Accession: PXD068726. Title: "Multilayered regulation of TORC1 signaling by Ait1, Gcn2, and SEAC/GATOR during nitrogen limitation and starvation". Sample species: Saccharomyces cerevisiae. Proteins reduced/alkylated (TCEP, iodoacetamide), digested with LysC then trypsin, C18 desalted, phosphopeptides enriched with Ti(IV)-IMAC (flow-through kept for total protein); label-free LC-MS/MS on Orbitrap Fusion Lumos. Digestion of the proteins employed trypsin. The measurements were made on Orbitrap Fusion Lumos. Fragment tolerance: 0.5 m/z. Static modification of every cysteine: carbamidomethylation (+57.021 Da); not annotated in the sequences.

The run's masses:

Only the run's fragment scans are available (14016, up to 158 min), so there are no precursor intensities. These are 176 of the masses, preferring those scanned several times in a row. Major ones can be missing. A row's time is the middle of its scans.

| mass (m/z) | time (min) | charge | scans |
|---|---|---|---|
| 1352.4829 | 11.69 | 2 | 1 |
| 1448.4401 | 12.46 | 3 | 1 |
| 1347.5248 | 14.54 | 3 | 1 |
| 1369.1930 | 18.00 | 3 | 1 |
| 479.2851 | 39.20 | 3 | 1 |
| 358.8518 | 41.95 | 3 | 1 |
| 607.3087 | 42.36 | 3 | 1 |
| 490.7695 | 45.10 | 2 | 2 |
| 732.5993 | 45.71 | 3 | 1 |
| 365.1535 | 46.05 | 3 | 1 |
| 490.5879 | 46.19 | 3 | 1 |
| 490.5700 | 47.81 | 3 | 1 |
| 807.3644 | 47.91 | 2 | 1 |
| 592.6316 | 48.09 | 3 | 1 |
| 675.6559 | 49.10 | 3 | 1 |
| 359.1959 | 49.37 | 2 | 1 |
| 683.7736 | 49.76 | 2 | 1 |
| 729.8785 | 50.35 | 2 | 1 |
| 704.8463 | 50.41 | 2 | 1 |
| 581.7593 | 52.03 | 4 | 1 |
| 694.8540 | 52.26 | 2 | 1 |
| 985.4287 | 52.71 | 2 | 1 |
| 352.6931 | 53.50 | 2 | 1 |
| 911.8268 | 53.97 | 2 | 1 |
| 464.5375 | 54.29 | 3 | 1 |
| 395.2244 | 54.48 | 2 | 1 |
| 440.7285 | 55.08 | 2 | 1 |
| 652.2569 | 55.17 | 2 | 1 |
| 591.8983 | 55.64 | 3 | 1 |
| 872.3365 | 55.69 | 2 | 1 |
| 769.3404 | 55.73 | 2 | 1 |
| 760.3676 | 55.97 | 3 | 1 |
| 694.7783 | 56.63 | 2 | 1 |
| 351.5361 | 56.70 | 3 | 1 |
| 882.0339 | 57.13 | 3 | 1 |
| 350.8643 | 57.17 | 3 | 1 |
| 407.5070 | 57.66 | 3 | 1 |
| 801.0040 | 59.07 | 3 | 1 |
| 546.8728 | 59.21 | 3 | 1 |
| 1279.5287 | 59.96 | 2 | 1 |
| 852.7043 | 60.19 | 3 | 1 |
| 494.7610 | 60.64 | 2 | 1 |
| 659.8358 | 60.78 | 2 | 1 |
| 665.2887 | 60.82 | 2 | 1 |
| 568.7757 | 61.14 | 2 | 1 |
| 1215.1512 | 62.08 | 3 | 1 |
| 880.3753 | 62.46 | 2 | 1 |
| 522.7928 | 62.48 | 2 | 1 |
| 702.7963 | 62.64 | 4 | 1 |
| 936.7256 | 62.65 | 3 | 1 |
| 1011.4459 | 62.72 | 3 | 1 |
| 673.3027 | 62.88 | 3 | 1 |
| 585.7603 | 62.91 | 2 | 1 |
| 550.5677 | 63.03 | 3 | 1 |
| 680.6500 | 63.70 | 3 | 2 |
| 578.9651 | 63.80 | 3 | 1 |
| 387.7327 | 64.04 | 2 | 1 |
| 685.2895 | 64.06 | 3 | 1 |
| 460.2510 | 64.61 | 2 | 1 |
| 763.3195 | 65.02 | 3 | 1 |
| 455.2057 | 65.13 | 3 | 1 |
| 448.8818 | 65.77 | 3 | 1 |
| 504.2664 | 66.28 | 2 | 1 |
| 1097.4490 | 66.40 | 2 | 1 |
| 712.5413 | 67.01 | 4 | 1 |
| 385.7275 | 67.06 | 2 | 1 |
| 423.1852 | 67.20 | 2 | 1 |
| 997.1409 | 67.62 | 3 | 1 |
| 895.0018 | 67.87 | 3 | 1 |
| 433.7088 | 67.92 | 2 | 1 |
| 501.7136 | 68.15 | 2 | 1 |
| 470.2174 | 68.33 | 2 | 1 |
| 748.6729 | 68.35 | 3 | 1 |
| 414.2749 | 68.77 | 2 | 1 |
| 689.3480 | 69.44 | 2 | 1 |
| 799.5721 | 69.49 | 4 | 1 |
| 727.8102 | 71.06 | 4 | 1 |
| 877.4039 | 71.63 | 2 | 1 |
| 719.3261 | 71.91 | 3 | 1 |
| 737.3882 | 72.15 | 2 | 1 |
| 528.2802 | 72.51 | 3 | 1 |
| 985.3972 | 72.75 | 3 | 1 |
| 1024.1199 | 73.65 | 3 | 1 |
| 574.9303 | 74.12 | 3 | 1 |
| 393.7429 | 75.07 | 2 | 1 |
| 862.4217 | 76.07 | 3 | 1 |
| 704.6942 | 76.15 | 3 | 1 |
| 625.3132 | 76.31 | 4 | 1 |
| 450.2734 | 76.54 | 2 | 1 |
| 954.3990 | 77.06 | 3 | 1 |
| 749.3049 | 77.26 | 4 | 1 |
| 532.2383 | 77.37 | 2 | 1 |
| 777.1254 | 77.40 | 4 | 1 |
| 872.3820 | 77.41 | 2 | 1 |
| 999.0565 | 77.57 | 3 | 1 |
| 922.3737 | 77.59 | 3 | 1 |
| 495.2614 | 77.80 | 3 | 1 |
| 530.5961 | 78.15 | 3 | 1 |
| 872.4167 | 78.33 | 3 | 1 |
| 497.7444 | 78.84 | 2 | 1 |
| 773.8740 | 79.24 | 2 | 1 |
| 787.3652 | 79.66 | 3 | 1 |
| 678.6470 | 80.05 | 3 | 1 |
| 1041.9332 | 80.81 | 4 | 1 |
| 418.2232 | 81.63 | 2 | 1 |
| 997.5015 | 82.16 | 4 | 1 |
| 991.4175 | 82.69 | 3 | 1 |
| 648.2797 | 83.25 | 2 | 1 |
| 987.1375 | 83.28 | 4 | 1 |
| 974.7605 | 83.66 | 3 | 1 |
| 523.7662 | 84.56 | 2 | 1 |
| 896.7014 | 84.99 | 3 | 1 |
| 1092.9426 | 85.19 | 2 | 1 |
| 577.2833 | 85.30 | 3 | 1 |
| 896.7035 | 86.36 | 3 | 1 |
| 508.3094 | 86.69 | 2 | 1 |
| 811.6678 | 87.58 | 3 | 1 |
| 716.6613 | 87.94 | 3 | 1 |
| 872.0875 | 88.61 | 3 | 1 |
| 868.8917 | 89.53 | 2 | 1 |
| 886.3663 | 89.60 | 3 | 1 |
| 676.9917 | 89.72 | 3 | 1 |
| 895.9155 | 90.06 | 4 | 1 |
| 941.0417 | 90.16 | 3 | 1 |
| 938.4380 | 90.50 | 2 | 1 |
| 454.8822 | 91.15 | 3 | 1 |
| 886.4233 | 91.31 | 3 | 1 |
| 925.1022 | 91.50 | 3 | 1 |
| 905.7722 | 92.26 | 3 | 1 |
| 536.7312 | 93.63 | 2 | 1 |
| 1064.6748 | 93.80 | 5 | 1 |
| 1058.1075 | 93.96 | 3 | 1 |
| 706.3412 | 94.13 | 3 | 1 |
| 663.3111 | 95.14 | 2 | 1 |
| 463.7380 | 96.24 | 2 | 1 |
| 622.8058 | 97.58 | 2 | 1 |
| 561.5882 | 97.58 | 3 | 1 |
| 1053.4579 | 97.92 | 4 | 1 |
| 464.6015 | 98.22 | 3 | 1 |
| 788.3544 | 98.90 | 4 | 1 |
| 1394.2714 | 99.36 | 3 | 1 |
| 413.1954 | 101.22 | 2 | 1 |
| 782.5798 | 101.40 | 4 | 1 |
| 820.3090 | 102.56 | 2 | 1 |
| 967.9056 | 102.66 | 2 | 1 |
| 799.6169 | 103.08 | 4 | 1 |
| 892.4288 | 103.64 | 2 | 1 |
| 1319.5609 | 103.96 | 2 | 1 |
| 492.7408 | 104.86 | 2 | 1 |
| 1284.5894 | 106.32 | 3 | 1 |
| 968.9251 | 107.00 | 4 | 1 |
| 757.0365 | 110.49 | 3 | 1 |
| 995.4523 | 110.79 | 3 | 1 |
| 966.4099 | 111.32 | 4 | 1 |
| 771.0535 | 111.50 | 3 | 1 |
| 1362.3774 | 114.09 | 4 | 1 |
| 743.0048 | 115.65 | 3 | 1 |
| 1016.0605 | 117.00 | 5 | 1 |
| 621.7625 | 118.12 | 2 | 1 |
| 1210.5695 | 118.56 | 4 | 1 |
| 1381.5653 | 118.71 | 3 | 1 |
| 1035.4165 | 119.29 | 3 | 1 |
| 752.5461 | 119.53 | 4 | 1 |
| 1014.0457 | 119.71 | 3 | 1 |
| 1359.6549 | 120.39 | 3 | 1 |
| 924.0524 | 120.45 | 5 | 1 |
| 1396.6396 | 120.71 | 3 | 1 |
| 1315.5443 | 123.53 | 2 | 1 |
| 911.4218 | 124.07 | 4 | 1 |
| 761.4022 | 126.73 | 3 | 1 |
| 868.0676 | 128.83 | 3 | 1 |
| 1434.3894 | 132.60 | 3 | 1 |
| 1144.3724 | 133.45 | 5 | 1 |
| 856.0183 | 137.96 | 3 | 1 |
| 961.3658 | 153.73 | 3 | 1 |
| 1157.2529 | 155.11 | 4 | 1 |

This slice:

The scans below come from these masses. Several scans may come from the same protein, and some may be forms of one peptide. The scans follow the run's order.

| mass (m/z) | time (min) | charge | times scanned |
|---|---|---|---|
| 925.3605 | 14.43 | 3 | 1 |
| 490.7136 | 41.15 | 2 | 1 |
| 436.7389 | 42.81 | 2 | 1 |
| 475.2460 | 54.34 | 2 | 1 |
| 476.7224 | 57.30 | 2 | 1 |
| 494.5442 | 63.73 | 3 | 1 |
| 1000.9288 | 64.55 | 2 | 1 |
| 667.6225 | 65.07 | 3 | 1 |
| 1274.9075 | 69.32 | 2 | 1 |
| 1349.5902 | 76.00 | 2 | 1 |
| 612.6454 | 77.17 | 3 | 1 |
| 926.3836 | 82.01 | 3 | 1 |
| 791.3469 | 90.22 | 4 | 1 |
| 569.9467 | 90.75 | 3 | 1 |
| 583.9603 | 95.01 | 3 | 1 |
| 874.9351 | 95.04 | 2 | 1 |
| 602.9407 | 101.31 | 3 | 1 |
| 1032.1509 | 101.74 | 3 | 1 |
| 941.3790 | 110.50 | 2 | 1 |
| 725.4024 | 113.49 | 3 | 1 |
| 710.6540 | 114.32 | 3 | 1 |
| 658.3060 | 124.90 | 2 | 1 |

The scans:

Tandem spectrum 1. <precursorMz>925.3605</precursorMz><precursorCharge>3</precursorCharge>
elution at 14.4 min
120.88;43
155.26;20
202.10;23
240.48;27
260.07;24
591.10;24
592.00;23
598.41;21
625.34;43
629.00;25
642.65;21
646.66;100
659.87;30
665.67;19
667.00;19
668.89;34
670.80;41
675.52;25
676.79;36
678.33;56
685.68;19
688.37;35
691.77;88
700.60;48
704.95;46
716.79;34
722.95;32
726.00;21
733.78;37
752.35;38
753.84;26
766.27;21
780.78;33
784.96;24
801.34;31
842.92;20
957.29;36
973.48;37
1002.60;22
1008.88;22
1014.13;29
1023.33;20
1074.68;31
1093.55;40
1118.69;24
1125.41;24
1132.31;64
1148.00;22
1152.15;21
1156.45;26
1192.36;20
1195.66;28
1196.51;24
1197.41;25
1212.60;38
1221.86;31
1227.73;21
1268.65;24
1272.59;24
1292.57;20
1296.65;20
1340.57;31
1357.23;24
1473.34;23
Marked peaks: none made
Possible identities: unassigned

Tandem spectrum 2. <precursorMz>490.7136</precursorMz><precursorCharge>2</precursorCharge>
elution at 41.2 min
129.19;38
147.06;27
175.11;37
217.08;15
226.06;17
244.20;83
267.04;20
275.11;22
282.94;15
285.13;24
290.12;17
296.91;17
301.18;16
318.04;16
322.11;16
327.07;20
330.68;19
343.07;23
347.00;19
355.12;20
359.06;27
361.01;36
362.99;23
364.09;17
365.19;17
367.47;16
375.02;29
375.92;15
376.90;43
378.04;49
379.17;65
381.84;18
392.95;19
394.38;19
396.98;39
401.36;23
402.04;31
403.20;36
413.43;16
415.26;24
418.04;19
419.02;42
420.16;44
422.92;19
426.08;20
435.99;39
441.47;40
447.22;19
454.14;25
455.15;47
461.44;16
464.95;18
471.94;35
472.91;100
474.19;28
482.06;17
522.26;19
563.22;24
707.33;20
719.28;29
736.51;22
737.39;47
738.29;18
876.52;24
Marked peaks: 175.11 -> y1, 226.06 -> b2-H2O, 244.20 -> b2, 290.12 -> y2, 403.20 -> y3, 418.04 -> b4, 482.06 -> parent-H2O 2+, 563.22 -> y4, 737.39 -> y6, 738.29 -> y6 isotope
Possible identities:
- NESSCLDR [very strong]

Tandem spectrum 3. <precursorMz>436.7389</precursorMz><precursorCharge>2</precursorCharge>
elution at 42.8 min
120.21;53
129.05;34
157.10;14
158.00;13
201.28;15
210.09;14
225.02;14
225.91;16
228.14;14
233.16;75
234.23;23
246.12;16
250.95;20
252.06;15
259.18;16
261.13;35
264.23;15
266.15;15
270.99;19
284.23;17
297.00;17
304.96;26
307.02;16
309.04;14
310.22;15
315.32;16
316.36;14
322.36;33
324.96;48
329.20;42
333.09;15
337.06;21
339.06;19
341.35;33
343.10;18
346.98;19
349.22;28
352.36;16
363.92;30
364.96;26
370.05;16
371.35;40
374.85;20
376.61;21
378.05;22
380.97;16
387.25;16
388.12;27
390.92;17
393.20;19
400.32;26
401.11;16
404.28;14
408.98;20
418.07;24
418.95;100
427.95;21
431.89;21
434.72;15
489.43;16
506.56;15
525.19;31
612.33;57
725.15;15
Marked peaks: 129.05 -> y1-H2O, 233.16 -> a2, 261.13 -> b2, 266.15 -> y2-H2O, 284.23 -> y2, 341.35 -> y3, 525.19 -> y5, 612.33 -> y6
Possible identities:
- FLSPSGHK [very strong]

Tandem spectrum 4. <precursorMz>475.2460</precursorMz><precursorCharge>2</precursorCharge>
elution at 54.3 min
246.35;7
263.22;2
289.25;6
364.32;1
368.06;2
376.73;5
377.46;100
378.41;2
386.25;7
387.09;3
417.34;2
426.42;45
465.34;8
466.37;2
Marked peaks: none made
Possible identities: unknown

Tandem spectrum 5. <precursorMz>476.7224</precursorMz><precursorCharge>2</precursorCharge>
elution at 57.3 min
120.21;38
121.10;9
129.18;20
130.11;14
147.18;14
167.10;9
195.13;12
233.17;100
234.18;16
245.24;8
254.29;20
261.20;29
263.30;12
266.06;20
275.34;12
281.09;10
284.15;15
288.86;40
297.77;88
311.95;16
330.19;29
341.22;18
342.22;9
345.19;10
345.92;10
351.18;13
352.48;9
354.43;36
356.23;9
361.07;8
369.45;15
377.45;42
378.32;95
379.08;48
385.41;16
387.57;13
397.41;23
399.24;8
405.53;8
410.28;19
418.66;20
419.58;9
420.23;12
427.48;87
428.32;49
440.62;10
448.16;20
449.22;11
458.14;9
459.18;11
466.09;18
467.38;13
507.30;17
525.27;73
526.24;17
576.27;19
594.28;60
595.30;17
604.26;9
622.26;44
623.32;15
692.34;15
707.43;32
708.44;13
Compared with scan 3, this peptide measures about 79.97 Da heavier. Recurring here: scan 3's b2, y2, y3 and y5. Shifted by that mass: scan 3's y6 to 692.34.
Marked peaks: 129.18 -> y1-H2O, 147.18 -> y1, 233.17 -> a2, 261.20 -> b2, 263.30 -> y5 2+, 284.15 -> y2, 297.77 -> y6-H3PO4 2+, 330.19 -> b3-H3PO4, 341.22 -> y3, 410.28 -> b3-H2O or y4-H2O, 427.48 -> parent-H3PO4 2+, 507.30 -> y5-H2O or b4-H2O, 525.27 -> y5, 526.24 -> y5 isotope, 594.28 -> y6-H3PO4 or b5-H2O, 692.34 -> y6, 707.43 -> y7-H3PO4
Possible identities:
- FLS(+79.97)PSGHK [very strong]

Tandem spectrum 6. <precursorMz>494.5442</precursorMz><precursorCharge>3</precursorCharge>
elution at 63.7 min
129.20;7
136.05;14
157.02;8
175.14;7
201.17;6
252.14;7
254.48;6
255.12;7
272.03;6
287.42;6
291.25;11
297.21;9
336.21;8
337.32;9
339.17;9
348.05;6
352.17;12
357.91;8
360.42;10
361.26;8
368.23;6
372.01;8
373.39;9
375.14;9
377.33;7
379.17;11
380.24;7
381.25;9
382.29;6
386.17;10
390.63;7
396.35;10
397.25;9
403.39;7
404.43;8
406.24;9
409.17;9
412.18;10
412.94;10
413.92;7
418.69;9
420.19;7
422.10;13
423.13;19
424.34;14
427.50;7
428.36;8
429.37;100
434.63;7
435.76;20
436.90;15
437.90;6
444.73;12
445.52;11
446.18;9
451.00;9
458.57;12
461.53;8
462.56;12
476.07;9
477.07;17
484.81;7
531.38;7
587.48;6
Marked peaks: none made
Possible identities: no peptide assigned

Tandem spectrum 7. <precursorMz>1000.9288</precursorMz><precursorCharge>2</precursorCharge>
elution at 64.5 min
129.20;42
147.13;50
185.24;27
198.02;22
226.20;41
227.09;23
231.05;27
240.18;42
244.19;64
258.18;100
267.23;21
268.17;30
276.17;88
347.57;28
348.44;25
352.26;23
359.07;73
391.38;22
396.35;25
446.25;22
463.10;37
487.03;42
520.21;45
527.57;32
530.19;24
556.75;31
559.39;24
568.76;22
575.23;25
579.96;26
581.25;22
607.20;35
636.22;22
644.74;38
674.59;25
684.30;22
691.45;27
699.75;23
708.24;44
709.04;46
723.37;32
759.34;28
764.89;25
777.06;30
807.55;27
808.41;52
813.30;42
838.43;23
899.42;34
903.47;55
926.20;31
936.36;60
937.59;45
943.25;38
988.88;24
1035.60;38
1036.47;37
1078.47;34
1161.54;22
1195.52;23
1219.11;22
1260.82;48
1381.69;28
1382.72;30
Marked peaks: 147.13 -> y1, 244.19 -> b2, 276.17 -> y2, 359.07 -> b3, 487.03 -> b4, 520.21 -> y4, 607.20 -> y5, 636.22 -> b5-H2O, 674.59 -> y12 2+, 708.24 -> y6, 709.04 -> y13-H3PO4 2+, 807.55 -> y7, 838.43 -> b7, 936.36 -> y8, 1035.60 -> y9, 1195.52 -> b11-H3PO4
Possible identities:
- DQDQS(+79.97)SPKVEVTSEDEK [weak]
- DQDQSS(+79.97)PKVEVTSEDEK [weak]
Positional isomers that this scan does not fully resolve.

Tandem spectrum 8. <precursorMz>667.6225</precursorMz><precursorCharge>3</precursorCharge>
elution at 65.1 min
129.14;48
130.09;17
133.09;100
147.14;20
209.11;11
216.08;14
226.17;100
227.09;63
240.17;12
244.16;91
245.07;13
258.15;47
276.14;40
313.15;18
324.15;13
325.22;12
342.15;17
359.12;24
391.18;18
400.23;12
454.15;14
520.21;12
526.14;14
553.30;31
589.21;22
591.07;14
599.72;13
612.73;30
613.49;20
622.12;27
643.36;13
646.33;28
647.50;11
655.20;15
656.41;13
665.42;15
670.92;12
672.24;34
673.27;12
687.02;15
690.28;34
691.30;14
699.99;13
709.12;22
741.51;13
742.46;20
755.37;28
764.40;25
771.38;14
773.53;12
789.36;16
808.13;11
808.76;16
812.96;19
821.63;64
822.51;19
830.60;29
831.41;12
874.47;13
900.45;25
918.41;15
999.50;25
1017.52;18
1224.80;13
Marked peaks: 129.14 -> y1-H2O, 147.14 -> y1, 216.08 -> a2, 226.17 -> b2-H2O, 244.16 -> b2, 276.14 -> y2, 342.15 -> b3-NH3, 359.12 -> b3, 391.18 -> y3, 520.21 -> y4, 589.21 -> y5-H3PO4, 622.12 -> y10 2+ or y11-H3PO4 2+, 665.42 -> y12-H3PO4 2+, 670.92 -> y11 2+, 690.28 -> y6-H3PO4, 691.30 -> y6-H3PO4 isotope, 709.12 -> y13-H3PO4 2+, 741.51 -> b13 2+, 789.36 -> y7-H3PO4, 821.63 -> y14 2+, 830.60 -> y15-H3PO4 2+, 918.41 -> y8-H3PO4, 1017.52 -> y9-H3PO4
Possible identities:
- DQDQSSPKVEVTS(+79.97)EDEK [strong]
- DQDQSSPKVEVT(+79.97)SEDEK [very weak]
Positional isomers that this scan does not fully resolve.

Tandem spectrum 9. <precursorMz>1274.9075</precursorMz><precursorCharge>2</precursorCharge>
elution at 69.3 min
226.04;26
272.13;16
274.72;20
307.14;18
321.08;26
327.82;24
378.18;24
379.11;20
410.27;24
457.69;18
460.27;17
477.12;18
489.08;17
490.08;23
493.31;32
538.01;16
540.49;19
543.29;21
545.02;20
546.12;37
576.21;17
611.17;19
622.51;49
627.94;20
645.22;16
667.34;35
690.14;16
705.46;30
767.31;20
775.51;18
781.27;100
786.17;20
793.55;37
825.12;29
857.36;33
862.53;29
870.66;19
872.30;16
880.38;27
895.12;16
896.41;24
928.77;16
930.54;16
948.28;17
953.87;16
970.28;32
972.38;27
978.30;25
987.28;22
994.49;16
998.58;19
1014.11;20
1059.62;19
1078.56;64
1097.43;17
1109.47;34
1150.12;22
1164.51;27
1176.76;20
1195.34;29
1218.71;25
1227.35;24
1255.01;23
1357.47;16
Marked peaks: 226.04 -> b2-H2O, 307.14 -> y2, 378.18 -> y3, 667.34 -> y5, 781.27 -> y6, 880.38 -> y7, 1078.56 -> y9-H3PO4
Possible identities:
- ENNNGSDDES(+79.97)DDES(+79.97)VNCEACK selected as M+1 [weak]
- ENNNGS(+79.97)DDESDDES(+79.97)VNCEACK selected as M+1 [very weak]
- ENNNGS(+79.97)DDES(+79.97)DDESVNCEACK selected as M+1 [very weak]
Positional isomers that this scan does not fully resolve.

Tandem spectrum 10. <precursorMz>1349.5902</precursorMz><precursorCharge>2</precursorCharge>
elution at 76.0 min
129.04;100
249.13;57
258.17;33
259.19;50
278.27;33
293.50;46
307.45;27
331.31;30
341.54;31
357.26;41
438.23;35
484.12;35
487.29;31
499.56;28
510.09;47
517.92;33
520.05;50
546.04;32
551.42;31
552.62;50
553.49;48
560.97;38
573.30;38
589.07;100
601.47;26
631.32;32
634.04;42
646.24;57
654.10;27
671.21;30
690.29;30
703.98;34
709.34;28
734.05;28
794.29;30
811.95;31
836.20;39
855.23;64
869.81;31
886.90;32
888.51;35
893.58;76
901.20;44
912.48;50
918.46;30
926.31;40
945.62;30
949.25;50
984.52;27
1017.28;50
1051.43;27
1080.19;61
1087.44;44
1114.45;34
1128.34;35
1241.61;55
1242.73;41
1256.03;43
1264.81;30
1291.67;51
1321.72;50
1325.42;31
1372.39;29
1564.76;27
Marked peaks: 129.04 -> y1-H2O, 249.13 -> a2, 520.05 -> y4, 671.21 -> y11 2+, 690.29 -> y6-H3PO4, 709.34 -> y13-H3PO4 2+, 794.29 -> b6-H2O, 918.46 -> y8-H3PO4, 1564.76 -> b13-H2O
Possible identities:
- EFEYKDQDQSSPKVEVTS(+79.97)EDEK selected as M+1 [moderate]
- EFEYKDQDQSSPKVEVT(+79.97)SEDEK selected as M+1 [very weak]
Positional isomers that this scan does not fully resolve.

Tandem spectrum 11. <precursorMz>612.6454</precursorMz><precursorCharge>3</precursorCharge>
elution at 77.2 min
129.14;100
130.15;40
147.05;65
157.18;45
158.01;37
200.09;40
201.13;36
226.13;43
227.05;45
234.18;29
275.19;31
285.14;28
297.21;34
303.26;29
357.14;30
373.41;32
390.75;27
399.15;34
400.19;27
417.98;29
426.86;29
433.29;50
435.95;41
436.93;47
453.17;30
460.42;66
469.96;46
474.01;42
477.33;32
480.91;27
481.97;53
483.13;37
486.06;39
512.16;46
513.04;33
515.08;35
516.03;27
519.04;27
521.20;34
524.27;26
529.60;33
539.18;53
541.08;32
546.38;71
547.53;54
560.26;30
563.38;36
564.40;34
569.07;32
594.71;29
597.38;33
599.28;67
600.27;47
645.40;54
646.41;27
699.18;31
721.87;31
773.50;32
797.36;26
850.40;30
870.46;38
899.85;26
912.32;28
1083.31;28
Marked peaks: 147.05 -> y1, 200.09 -> b3 2+, 234.18 -> a2, 275.19 -> y2, 399.15 -> b3, 426.86 -> y8-H2O 2+, 433.29 -> y4, 435.95 -> y8 2+, 453.17 -> b4-NH3, 546.38 -> y5, 599.28 -> b5, 645.40 -> y6, 646.41 -> y6 isotope, 773.50 -> y7, 870.46 -> y8
Possible identities:
- NFHAEVST(+79.97)PQVLSAKK [strong]
- NFHAEVS(+79.97)TPQVLSAKK [very weak]
Positional isomers that this scan does not fully resolve.

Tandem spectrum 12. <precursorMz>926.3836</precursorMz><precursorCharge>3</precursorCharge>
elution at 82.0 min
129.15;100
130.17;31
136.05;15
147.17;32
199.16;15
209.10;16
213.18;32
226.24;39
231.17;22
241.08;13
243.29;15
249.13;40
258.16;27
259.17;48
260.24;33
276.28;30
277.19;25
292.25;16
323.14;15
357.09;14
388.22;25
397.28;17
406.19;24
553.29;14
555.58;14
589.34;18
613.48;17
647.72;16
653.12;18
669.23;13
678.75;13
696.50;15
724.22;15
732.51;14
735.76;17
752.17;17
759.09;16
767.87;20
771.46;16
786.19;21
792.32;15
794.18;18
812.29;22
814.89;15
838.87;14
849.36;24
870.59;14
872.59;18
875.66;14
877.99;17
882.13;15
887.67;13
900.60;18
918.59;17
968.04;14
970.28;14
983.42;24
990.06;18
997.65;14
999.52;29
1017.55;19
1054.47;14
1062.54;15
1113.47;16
Marked peaks: 129.15 -> y1-H2O, 136.05 -> imm(Y), 147.17 -> y1, 249.13 -> a2, 258.16 -> y2-H2O, 259.17 -> b2-H2O or y2-NH3, 276.28 -> y2, 388.22 -> b3-H2O, 406.19 -> b3, 589.34 -> y5-H3PO4, 669.23 -> y5-H2O, 767.87 -> b12 2+, 870.59 -> y15-H3PO4 2+, 872.59 -> b14-H2O 2+, 983.42 -> y16 2+, 1017.55 -> y9-H3PO4
Possible identities:
- EFEYKDQDQSS(+79.97)PKVEVTS(+79.97)EDEK [moderate]
- EFEYKDQDQS(+79.97)SPKVEVTS(+79.97)EDEK [very weak]
- EFEYKDQDQSS(+79.97)PKVEVT(+79.97)SEDEK [very weak]
Positional isomers that this scan does not fully resolve.

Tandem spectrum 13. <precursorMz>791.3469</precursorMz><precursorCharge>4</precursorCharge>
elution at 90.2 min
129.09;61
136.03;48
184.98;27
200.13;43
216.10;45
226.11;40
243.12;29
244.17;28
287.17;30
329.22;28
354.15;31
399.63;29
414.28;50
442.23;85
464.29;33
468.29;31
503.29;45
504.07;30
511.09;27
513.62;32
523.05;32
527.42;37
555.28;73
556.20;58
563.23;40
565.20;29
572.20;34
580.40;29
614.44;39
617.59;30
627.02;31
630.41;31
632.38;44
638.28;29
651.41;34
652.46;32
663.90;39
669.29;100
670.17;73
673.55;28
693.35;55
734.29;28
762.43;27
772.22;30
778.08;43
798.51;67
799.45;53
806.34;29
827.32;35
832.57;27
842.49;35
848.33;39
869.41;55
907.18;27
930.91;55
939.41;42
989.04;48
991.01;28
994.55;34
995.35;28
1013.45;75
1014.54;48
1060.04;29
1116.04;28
Marked peaks: 136.03 -> imm(Y), 243.12 -> b2, 503.29 -> y4, 632.38 -> y5, 638.28 -> b11 2+, 734.29 -> y18 3+, 772.22 -> y19 3+, 832.57 -> y13 2+, 848.33 -> b7, 930.91 -> y23 3+ or y16-H3PO4 2+
Possible identities:
- KNEPSYELQNAHSGLFHS(+79.97)S(+79.97)NEELTNR selected as M+1 [weak]
- KNEPSYELQNAHS(+79.97)GLFHSS(+79.97)NEELTNR selected as M+1 [very weak]
- KNEPSYELQNAHS(+79.97)GLFHS(+79.97)SNEELTNR selected as M+1 [very weak]
Positional isomers that this scan does not fully resolve.

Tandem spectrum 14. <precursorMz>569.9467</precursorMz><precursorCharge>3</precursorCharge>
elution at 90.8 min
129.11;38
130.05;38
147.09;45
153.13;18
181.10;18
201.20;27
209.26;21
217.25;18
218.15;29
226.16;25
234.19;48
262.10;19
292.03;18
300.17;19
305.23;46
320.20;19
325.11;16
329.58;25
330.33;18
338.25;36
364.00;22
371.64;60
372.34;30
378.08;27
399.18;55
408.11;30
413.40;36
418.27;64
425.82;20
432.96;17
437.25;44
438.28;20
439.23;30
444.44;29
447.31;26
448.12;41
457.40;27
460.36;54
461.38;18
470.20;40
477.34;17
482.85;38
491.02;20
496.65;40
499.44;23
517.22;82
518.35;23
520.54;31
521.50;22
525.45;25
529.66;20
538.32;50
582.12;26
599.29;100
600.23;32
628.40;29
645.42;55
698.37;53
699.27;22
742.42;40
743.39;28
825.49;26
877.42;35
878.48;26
Relative to scan 11, the neutral mass is about 128.10 Da lighter. Shared peaks include that scan's b3, b5 and y1. Moved by the same mass: that scan's y4 to 305.23 (y3 here), y5 to 418.27 (y4 here), y6 to 517.22 (y5 here), y7 to 645.42 (y6 here), y8 to 742.42 (y7 here).
Marked peaks: 129.11 -> y1-H2O, 147.09 -> y1, 153.13 -> y3 2+, 218.15 -> y2, 234.19 -> a2, 262.10 -> b2, 300.17 -> b5 2+, 305.23 -> y3, 371.64 -> y7 2+, 399.18 -> b3, 413.40 -> y8-H3PO4 2+, 418.27 -> y4, 470.20 -> b4, 517.22 -> y5, 518.35 -> y5 isotope, 599.29 -> b5, 600.23 -> b5 isotope, 628.40 -> y6-NH3, 645.42 -> y6, 698.37 -> b6, 699.27 -> b6 isotope, 742.42 -> y7, 825.49 -> y8-H3PO4
Possible identities:
- NFHAEVST(+79.97)PQVLSAK [moderate]
- NFHAEVS(+79.97)TPQVLSAK [very weak]
Positional isomers that this scan does not fully resolve.

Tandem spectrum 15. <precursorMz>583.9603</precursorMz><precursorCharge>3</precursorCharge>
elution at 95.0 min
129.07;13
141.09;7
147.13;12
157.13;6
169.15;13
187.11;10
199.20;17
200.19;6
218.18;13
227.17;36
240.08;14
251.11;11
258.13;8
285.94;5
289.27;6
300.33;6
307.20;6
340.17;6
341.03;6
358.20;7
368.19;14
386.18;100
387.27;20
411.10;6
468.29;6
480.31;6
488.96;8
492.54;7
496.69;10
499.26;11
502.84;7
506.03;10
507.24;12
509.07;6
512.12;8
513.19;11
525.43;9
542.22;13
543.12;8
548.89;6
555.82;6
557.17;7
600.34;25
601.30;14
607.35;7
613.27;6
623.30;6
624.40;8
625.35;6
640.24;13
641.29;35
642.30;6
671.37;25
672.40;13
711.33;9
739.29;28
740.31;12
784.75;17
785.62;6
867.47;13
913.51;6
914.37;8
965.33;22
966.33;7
Marked peaks: 129.07 -> y1-H2O, 147.13 -> y1, 218.18 -> y2, 289.27 -> y3, 340.17 -> b3-H2O, 358.20 -> b3, 368.19 -> y4-H2O, 386.18 -> y4, 387.27 -> y4 isotope, 499.26 -> y5, 506.03 -> y10 2+, 507.24 -> b4-H2O, 542.22 -> b5-H3PO4, 600.34 -> y6, 640.24 -> b5, 641.29 -> b6-H3PO4, 642.30 -> b6-H3PO4 isotope, 671.37 -> y7, 672.40 -> y7 isotope, 739.29 -> b6, 740.31 -> b6 isotope, 867.47 -> b8-H3PO4, 913.51 -> y9, 965.33 -> b8, 966.33 -> b8 isotope
Possible identities:
- KNDS(+79.97)DVPELATIPAAK selected as M+1 [very strong]

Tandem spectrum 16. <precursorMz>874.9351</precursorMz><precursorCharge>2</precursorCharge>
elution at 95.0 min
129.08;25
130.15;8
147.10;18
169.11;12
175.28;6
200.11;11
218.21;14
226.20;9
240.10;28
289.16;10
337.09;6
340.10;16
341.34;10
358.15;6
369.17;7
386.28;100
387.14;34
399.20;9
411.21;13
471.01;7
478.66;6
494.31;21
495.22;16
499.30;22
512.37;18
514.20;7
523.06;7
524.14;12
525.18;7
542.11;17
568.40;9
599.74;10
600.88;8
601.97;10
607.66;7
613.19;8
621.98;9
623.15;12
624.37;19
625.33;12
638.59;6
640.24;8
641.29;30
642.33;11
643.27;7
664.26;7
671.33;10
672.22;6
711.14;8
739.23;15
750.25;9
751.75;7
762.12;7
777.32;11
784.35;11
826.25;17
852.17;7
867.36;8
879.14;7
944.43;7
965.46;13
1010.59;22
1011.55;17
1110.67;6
Marked peaks: 129.08 -> y1-H2O, 147.10 -> y1, 200.11 -> y2-H2O, 218.21 -> y2, 226.20 -> b2-NH3, 289.16 -> y3, 340.10 -> b3-H2O, 358.15 -> b3, 369.17 -> y4-NH3, 386.28 -> y4, 387.14 -> y4 isotope, 499.30 -> y5, 525.18 -> b4, 542.11 -> b5-H3PO4, 623.15 -> b5-NH3, 640.24 -> b5, 641.29 -> b6-H3PO4, 642.33 -> b6-H3PO4 isotope, 671.33 -> y7, 739.23 -> b6, 762.12 -> y15-H3PO4 2+, 784.35 -> y8, 867.36 -> b8-H3PO4, 965.46 -> b8, 1010.59 -> y10, 1011.55 -> y10 isotope
Possible identities:
- KNDS(+79.97)DVPELATIPAAK [very strong]

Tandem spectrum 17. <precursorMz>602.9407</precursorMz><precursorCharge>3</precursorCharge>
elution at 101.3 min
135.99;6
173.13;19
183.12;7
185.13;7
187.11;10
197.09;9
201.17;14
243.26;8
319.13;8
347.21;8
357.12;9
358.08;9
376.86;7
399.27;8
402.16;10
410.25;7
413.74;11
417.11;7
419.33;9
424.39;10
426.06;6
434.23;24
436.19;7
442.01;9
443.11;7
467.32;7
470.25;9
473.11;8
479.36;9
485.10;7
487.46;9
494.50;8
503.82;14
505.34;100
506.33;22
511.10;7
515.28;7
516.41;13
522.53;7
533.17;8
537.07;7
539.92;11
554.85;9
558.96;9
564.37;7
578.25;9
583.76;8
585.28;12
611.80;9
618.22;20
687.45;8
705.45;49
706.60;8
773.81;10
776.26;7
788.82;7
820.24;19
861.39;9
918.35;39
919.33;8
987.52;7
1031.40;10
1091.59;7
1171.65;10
Marked peaks: 135.99 -> imm(Y), 243.26 -> b2, 347.21 -> y3, 358.08 -> b3, 402.16 -> b6 2+, 417.11 -> y4-NH3, 434.23 -> y4, 467.32 -> b8-H3PO4 2+, 505.34 -> y5, 506.33 -> y5 isotope, 516.41 -> b8 2+, 558.96 -> b15 3+, 618.22 -> y6, 687.45 -> b12 2+ or y7-H2O, 705.45 -> y7, 706.60 -> y7 isotope, 776.26 -> y8, 788.82 -> b15-H3PO4 2+, 820.24 -> b7-H3PO4, 918.35 -> b7, 919.33 -> b7 isotope, 987.52 -> y10-NH3, 1031.40 -> b8, 1091.59 -> b10-H3PO4
Possible identities:
- KNDT(+79.97)YTDLASIASGRD [moderate]
- KNDTYT(+79.97)DLASIASGRD [very weak]
- KNDTY(+79.97)TDLASIASGRD [very weak]
Positional isomers that this scan does not fully resolve.

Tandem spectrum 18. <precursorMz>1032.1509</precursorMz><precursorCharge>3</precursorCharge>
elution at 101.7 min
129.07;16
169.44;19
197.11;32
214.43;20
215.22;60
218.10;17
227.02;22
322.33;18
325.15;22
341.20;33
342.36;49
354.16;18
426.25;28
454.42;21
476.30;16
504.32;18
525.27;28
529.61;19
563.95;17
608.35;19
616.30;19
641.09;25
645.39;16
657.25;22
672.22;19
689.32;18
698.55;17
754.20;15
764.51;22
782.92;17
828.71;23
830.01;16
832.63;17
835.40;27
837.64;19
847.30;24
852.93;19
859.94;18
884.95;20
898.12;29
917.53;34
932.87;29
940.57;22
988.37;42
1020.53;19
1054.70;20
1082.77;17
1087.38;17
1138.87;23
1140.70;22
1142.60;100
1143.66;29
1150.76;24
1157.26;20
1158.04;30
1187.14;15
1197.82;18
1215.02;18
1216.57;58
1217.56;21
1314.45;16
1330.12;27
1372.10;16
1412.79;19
Marked peaks: 129.07 -> y1-H2O, 215.22 -> a2, 354.16 -> b3-H2O, 504.32 -> y4, 657.25 -> b12 2+, 689.32 -> y6, 764.51 -> b7, 917.53 -> y8, 1087.38 -> b10, 1142.60 -> y10, 1143.66 -> y10 isotope, 1157.26 -> y21-H2O 2+, 1216.57 -> b11, 1217.56 -> b11 isotope, 1412.79 -> b13
Possible identities:
- ELESAAYDHAEPVQPEDAPQDIANDELK [moderate]

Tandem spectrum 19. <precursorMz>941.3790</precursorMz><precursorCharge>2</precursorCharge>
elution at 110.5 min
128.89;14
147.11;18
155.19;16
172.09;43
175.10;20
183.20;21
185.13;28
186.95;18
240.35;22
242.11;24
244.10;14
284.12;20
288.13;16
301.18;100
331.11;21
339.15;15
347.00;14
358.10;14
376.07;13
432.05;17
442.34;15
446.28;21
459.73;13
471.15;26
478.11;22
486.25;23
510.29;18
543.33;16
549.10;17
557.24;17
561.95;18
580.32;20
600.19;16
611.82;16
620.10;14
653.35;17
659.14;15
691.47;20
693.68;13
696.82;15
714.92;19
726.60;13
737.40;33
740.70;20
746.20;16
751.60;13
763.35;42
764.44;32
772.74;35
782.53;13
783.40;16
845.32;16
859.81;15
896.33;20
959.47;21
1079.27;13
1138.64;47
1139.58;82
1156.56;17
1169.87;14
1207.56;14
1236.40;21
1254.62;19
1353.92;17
Marked peaks: 172.09 -> b2, 175.10 -> y1, 284.12 -> b3-NH3, 288.13 -> y2, 301.18 -> b3, 432.05 -> b4, 763.35 -> y6-H3PO4, 1138.64 -> y9-H3PO4, 1139.58 -> y8, 1236.40 -> y9
Possible identities:
- NGEMVDPYDYENS(+79.97)LR [very strong]

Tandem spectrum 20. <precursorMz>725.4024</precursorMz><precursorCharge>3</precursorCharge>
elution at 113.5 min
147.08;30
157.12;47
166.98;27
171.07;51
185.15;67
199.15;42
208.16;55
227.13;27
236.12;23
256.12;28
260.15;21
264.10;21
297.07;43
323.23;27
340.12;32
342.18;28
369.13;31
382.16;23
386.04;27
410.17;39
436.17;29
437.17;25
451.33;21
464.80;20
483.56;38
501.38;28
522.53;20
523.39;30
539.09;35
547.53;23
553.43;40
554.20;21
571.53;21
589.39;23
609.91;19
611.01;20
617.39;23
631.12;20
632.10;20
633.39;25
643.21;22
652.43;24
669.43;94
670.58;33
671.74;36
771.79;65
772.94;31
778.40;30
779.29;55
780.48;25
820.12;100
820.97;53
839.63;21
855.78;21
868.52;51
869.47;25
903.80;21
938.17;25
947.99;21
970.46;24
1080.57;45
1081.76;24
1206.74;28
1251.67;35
Marked peaks: 147.08 -> y1, 157.12 -> a2, 166.98 -> b2-H2O, 185.15 -> b2, 260.15 -> y2, 501.38 -> y4, 547.53 -> b10 2+, 609.91 -> y11 2+, 633.39 -> b6, 652.43 -> y6-NH3, 669.43 -> y6, 670.58 -> y6 isotope, 771.79 -> y14 2+, 820.12 -> y15 2+, 839.63 -> y8, 868.52 -> y16 2+
Possible identities:
- IASS(+79.97)PPPLIHNQAVPAQLLK [moderate]
- IAS(+79.97)SPPPLIHNQAVPAQLLK [very weak]
Positional isomers that this scan does not fully resolve.

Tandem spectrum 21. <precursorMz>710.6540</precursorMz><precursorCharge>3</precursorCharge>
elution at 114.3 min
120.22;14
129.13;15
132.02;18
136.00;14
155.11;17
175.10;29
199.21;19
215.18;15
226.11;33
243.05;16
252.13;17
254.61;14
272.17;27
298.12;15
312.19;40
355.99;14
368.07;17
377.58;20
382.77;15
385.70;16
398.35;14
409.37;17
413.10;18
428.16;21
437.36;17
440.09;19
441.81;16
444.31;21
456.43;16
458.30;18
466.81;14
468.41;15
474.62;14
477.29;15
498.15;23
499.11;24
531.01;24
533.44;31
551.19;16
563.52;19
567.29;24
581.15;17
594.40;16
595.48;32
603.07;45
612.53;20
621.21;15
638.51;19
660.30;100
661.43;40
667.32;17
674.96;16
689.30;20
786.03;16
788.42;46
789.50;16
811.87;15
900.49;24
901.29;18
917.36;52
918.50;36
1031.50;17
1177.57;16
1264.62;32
Marked peaks: 136.00 -> imm(Y), 175.10 -> y1, 215.18 -> a2, 226.11 -> b2-NH3, 243.05 -> b2, 312.19 -> y2, 428.16 -> b8-H3PO4 2+, 440.09 -> y3, 468.41 -> b8-H2O 2+, 477.29 -> b8 2+, 551.19 -> b9 2+, 621.21 -> b5-NH3, 660.30 -> y5, 661.43 -> y5 isotope, 689.30 -> y11 2+, 788.42 -> y6, 789.50 -> y6 isotope, 811.87 -> y13 2+, 917.36 -> y7, 918.50 -> y7 isotope, 1177.57 -> y9, 1264.62 -> y10
Possible identities:
- NQS(+79.97)VEDLSFLEQGYQHR [very strong]

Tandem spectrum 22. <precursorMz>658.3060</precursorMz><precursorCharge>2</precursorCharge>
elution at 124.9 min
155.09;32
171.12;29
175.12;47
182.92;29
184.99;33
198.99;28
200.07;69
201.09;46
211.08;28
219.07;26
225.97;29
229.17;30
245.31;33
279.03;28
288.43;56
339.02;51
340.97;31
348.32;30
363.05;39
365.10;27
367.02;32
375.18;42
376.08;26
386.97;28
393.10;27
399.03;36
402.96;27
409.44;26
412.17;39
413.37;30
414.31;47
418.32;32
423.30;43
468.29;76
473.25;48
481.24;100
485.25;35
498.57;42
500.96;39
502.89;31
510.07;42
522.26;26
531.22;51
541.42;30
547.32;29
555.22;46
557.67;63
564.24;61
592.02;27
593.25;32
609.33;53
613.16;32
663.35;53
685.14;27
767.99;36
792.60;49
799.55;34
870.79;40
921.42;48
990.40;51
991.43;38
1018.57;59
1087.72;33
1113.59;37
Marked peaks: 175.12 -> y1, 200.07 -> a2, 211.08 -> b2-NH3, 547.32 -> y4-NH3, 555.22 -> b5-H3PO4, 564.24 -> y4, 609.33 -> parent-H3PO4 2+, 663.35 -> y5, 792.60 -> y6, 921.42 -> y7, 990.40 -> y8-H3PO4, 991.43 -> y8-H3PO4 isotope
Possible identities:
- NIS(+79.97)EEVFELR [very strong]

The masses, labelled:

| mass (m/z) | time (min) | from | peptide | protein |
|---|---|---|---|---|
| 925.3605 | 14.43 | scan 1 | unknown | - |
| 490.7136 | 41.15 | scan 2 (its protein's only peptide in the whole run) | NESSCLDR | TIM10 (rests on one peptide) |
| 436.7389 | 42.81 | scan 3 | FLSPSGHK | RPL32 |
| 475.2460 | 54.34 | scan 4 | unknown | - |
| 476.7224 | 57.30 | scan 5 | FLS(+79.97)PSGHK | RPL32 |
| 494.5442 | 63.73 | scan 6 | unknown | - |
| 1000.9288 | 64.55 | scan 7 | DQDQS(+79.97)SPKVEVTSEDEK (site uncertain) | LEU1 |
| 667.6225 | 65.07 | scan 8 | DQDQSSPKVEVTS(+79.97)EDEK (site uncertain) | LEU1 |
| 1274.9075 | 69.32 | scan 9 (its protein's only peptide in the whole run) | ENNNGSDDES(+79.97)DDES(+79.97)VNCEACK selected as M+1 (site uncertain) | UTR1 (rests on one peptide) |
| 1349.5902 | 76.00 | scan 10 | EFEYKDQDQSSPKVEVTS(+79.97)EDEK selected as M+1 (uncertain) | LEU1, if the peptide is right |
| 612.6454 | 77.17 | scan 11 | NFHAEVST(+79.97)PQVLSAKK (site uncertain) | LYS20 |
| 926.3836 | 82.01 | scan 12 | EFEYKDQDQSS(+79.97)PKVEVTS(+79.97)EDEK (site uncertain) | LEU1 |
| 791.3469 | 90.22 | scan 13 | KNEPSYELQNAHSGLFHS(+79.97)S(+79.97)NEELTNR selected as M+1 (site uncertain) | CHS1 |
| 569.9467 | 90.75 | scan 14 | NFHAEVST(+79.97)PQVLSAK (site uncertain) | LYS20 |
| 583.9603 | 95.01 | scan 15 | KNDS(+79.97)DVPELATIPAAK selected as M+1 | LYS20 |
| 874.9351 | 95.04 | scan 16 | KNDS(+79.97)DVPELATIPAAK | LYS20 |
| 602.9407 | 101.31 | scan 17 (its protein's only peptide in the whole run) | KNDT(+79.97)YTDLASIASGRD (site uncertain) | SHS1 (rests on one peptide) |
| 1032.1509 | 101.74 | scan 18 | ELESAAYDHAEPVQPEDAPQDIANDELK (uncertain) | LEU1, if the peptide is right |
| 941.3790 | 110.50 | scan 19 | NGEMVDPYDYENS(+79.97)LR | CHS1 |
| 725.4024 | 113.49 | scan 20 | IASS(+79.97)PPPLIHNQAVPAQLLK (site uncertain) | PEF1 |
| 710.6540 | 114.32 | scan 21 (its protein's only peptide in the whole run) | NQS(+79.97)VEDLSFLEQGYQHR | STV1 (rests on one peptide) |
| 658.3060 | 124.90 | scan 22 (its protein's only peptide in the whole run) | NIS(+79.97)EEVFELR | SMF1 (rests on one peptide) |

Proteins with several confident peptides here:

- Scans 7, 8 and 12: 2 peptides of 3-isopropylmalate dehydratase (LEU1, P07264). These scans cover residues 478-499 of its 779 residues. Scans 10 and 18 may belong here too.
- Scans 11, 14, 15 and 16: 3 peptides of Homocitrate synthase, cytosolic isozyme (LYS20, P48570). These scans cover residues 389-404 and 407-422 of its 428 residues.
- Scans 13 and 19: 2 peptides of Chitin synthase 1 (CHS1, P08004). These scans cover residues 17-42 and 258-272 of its 1131 residues.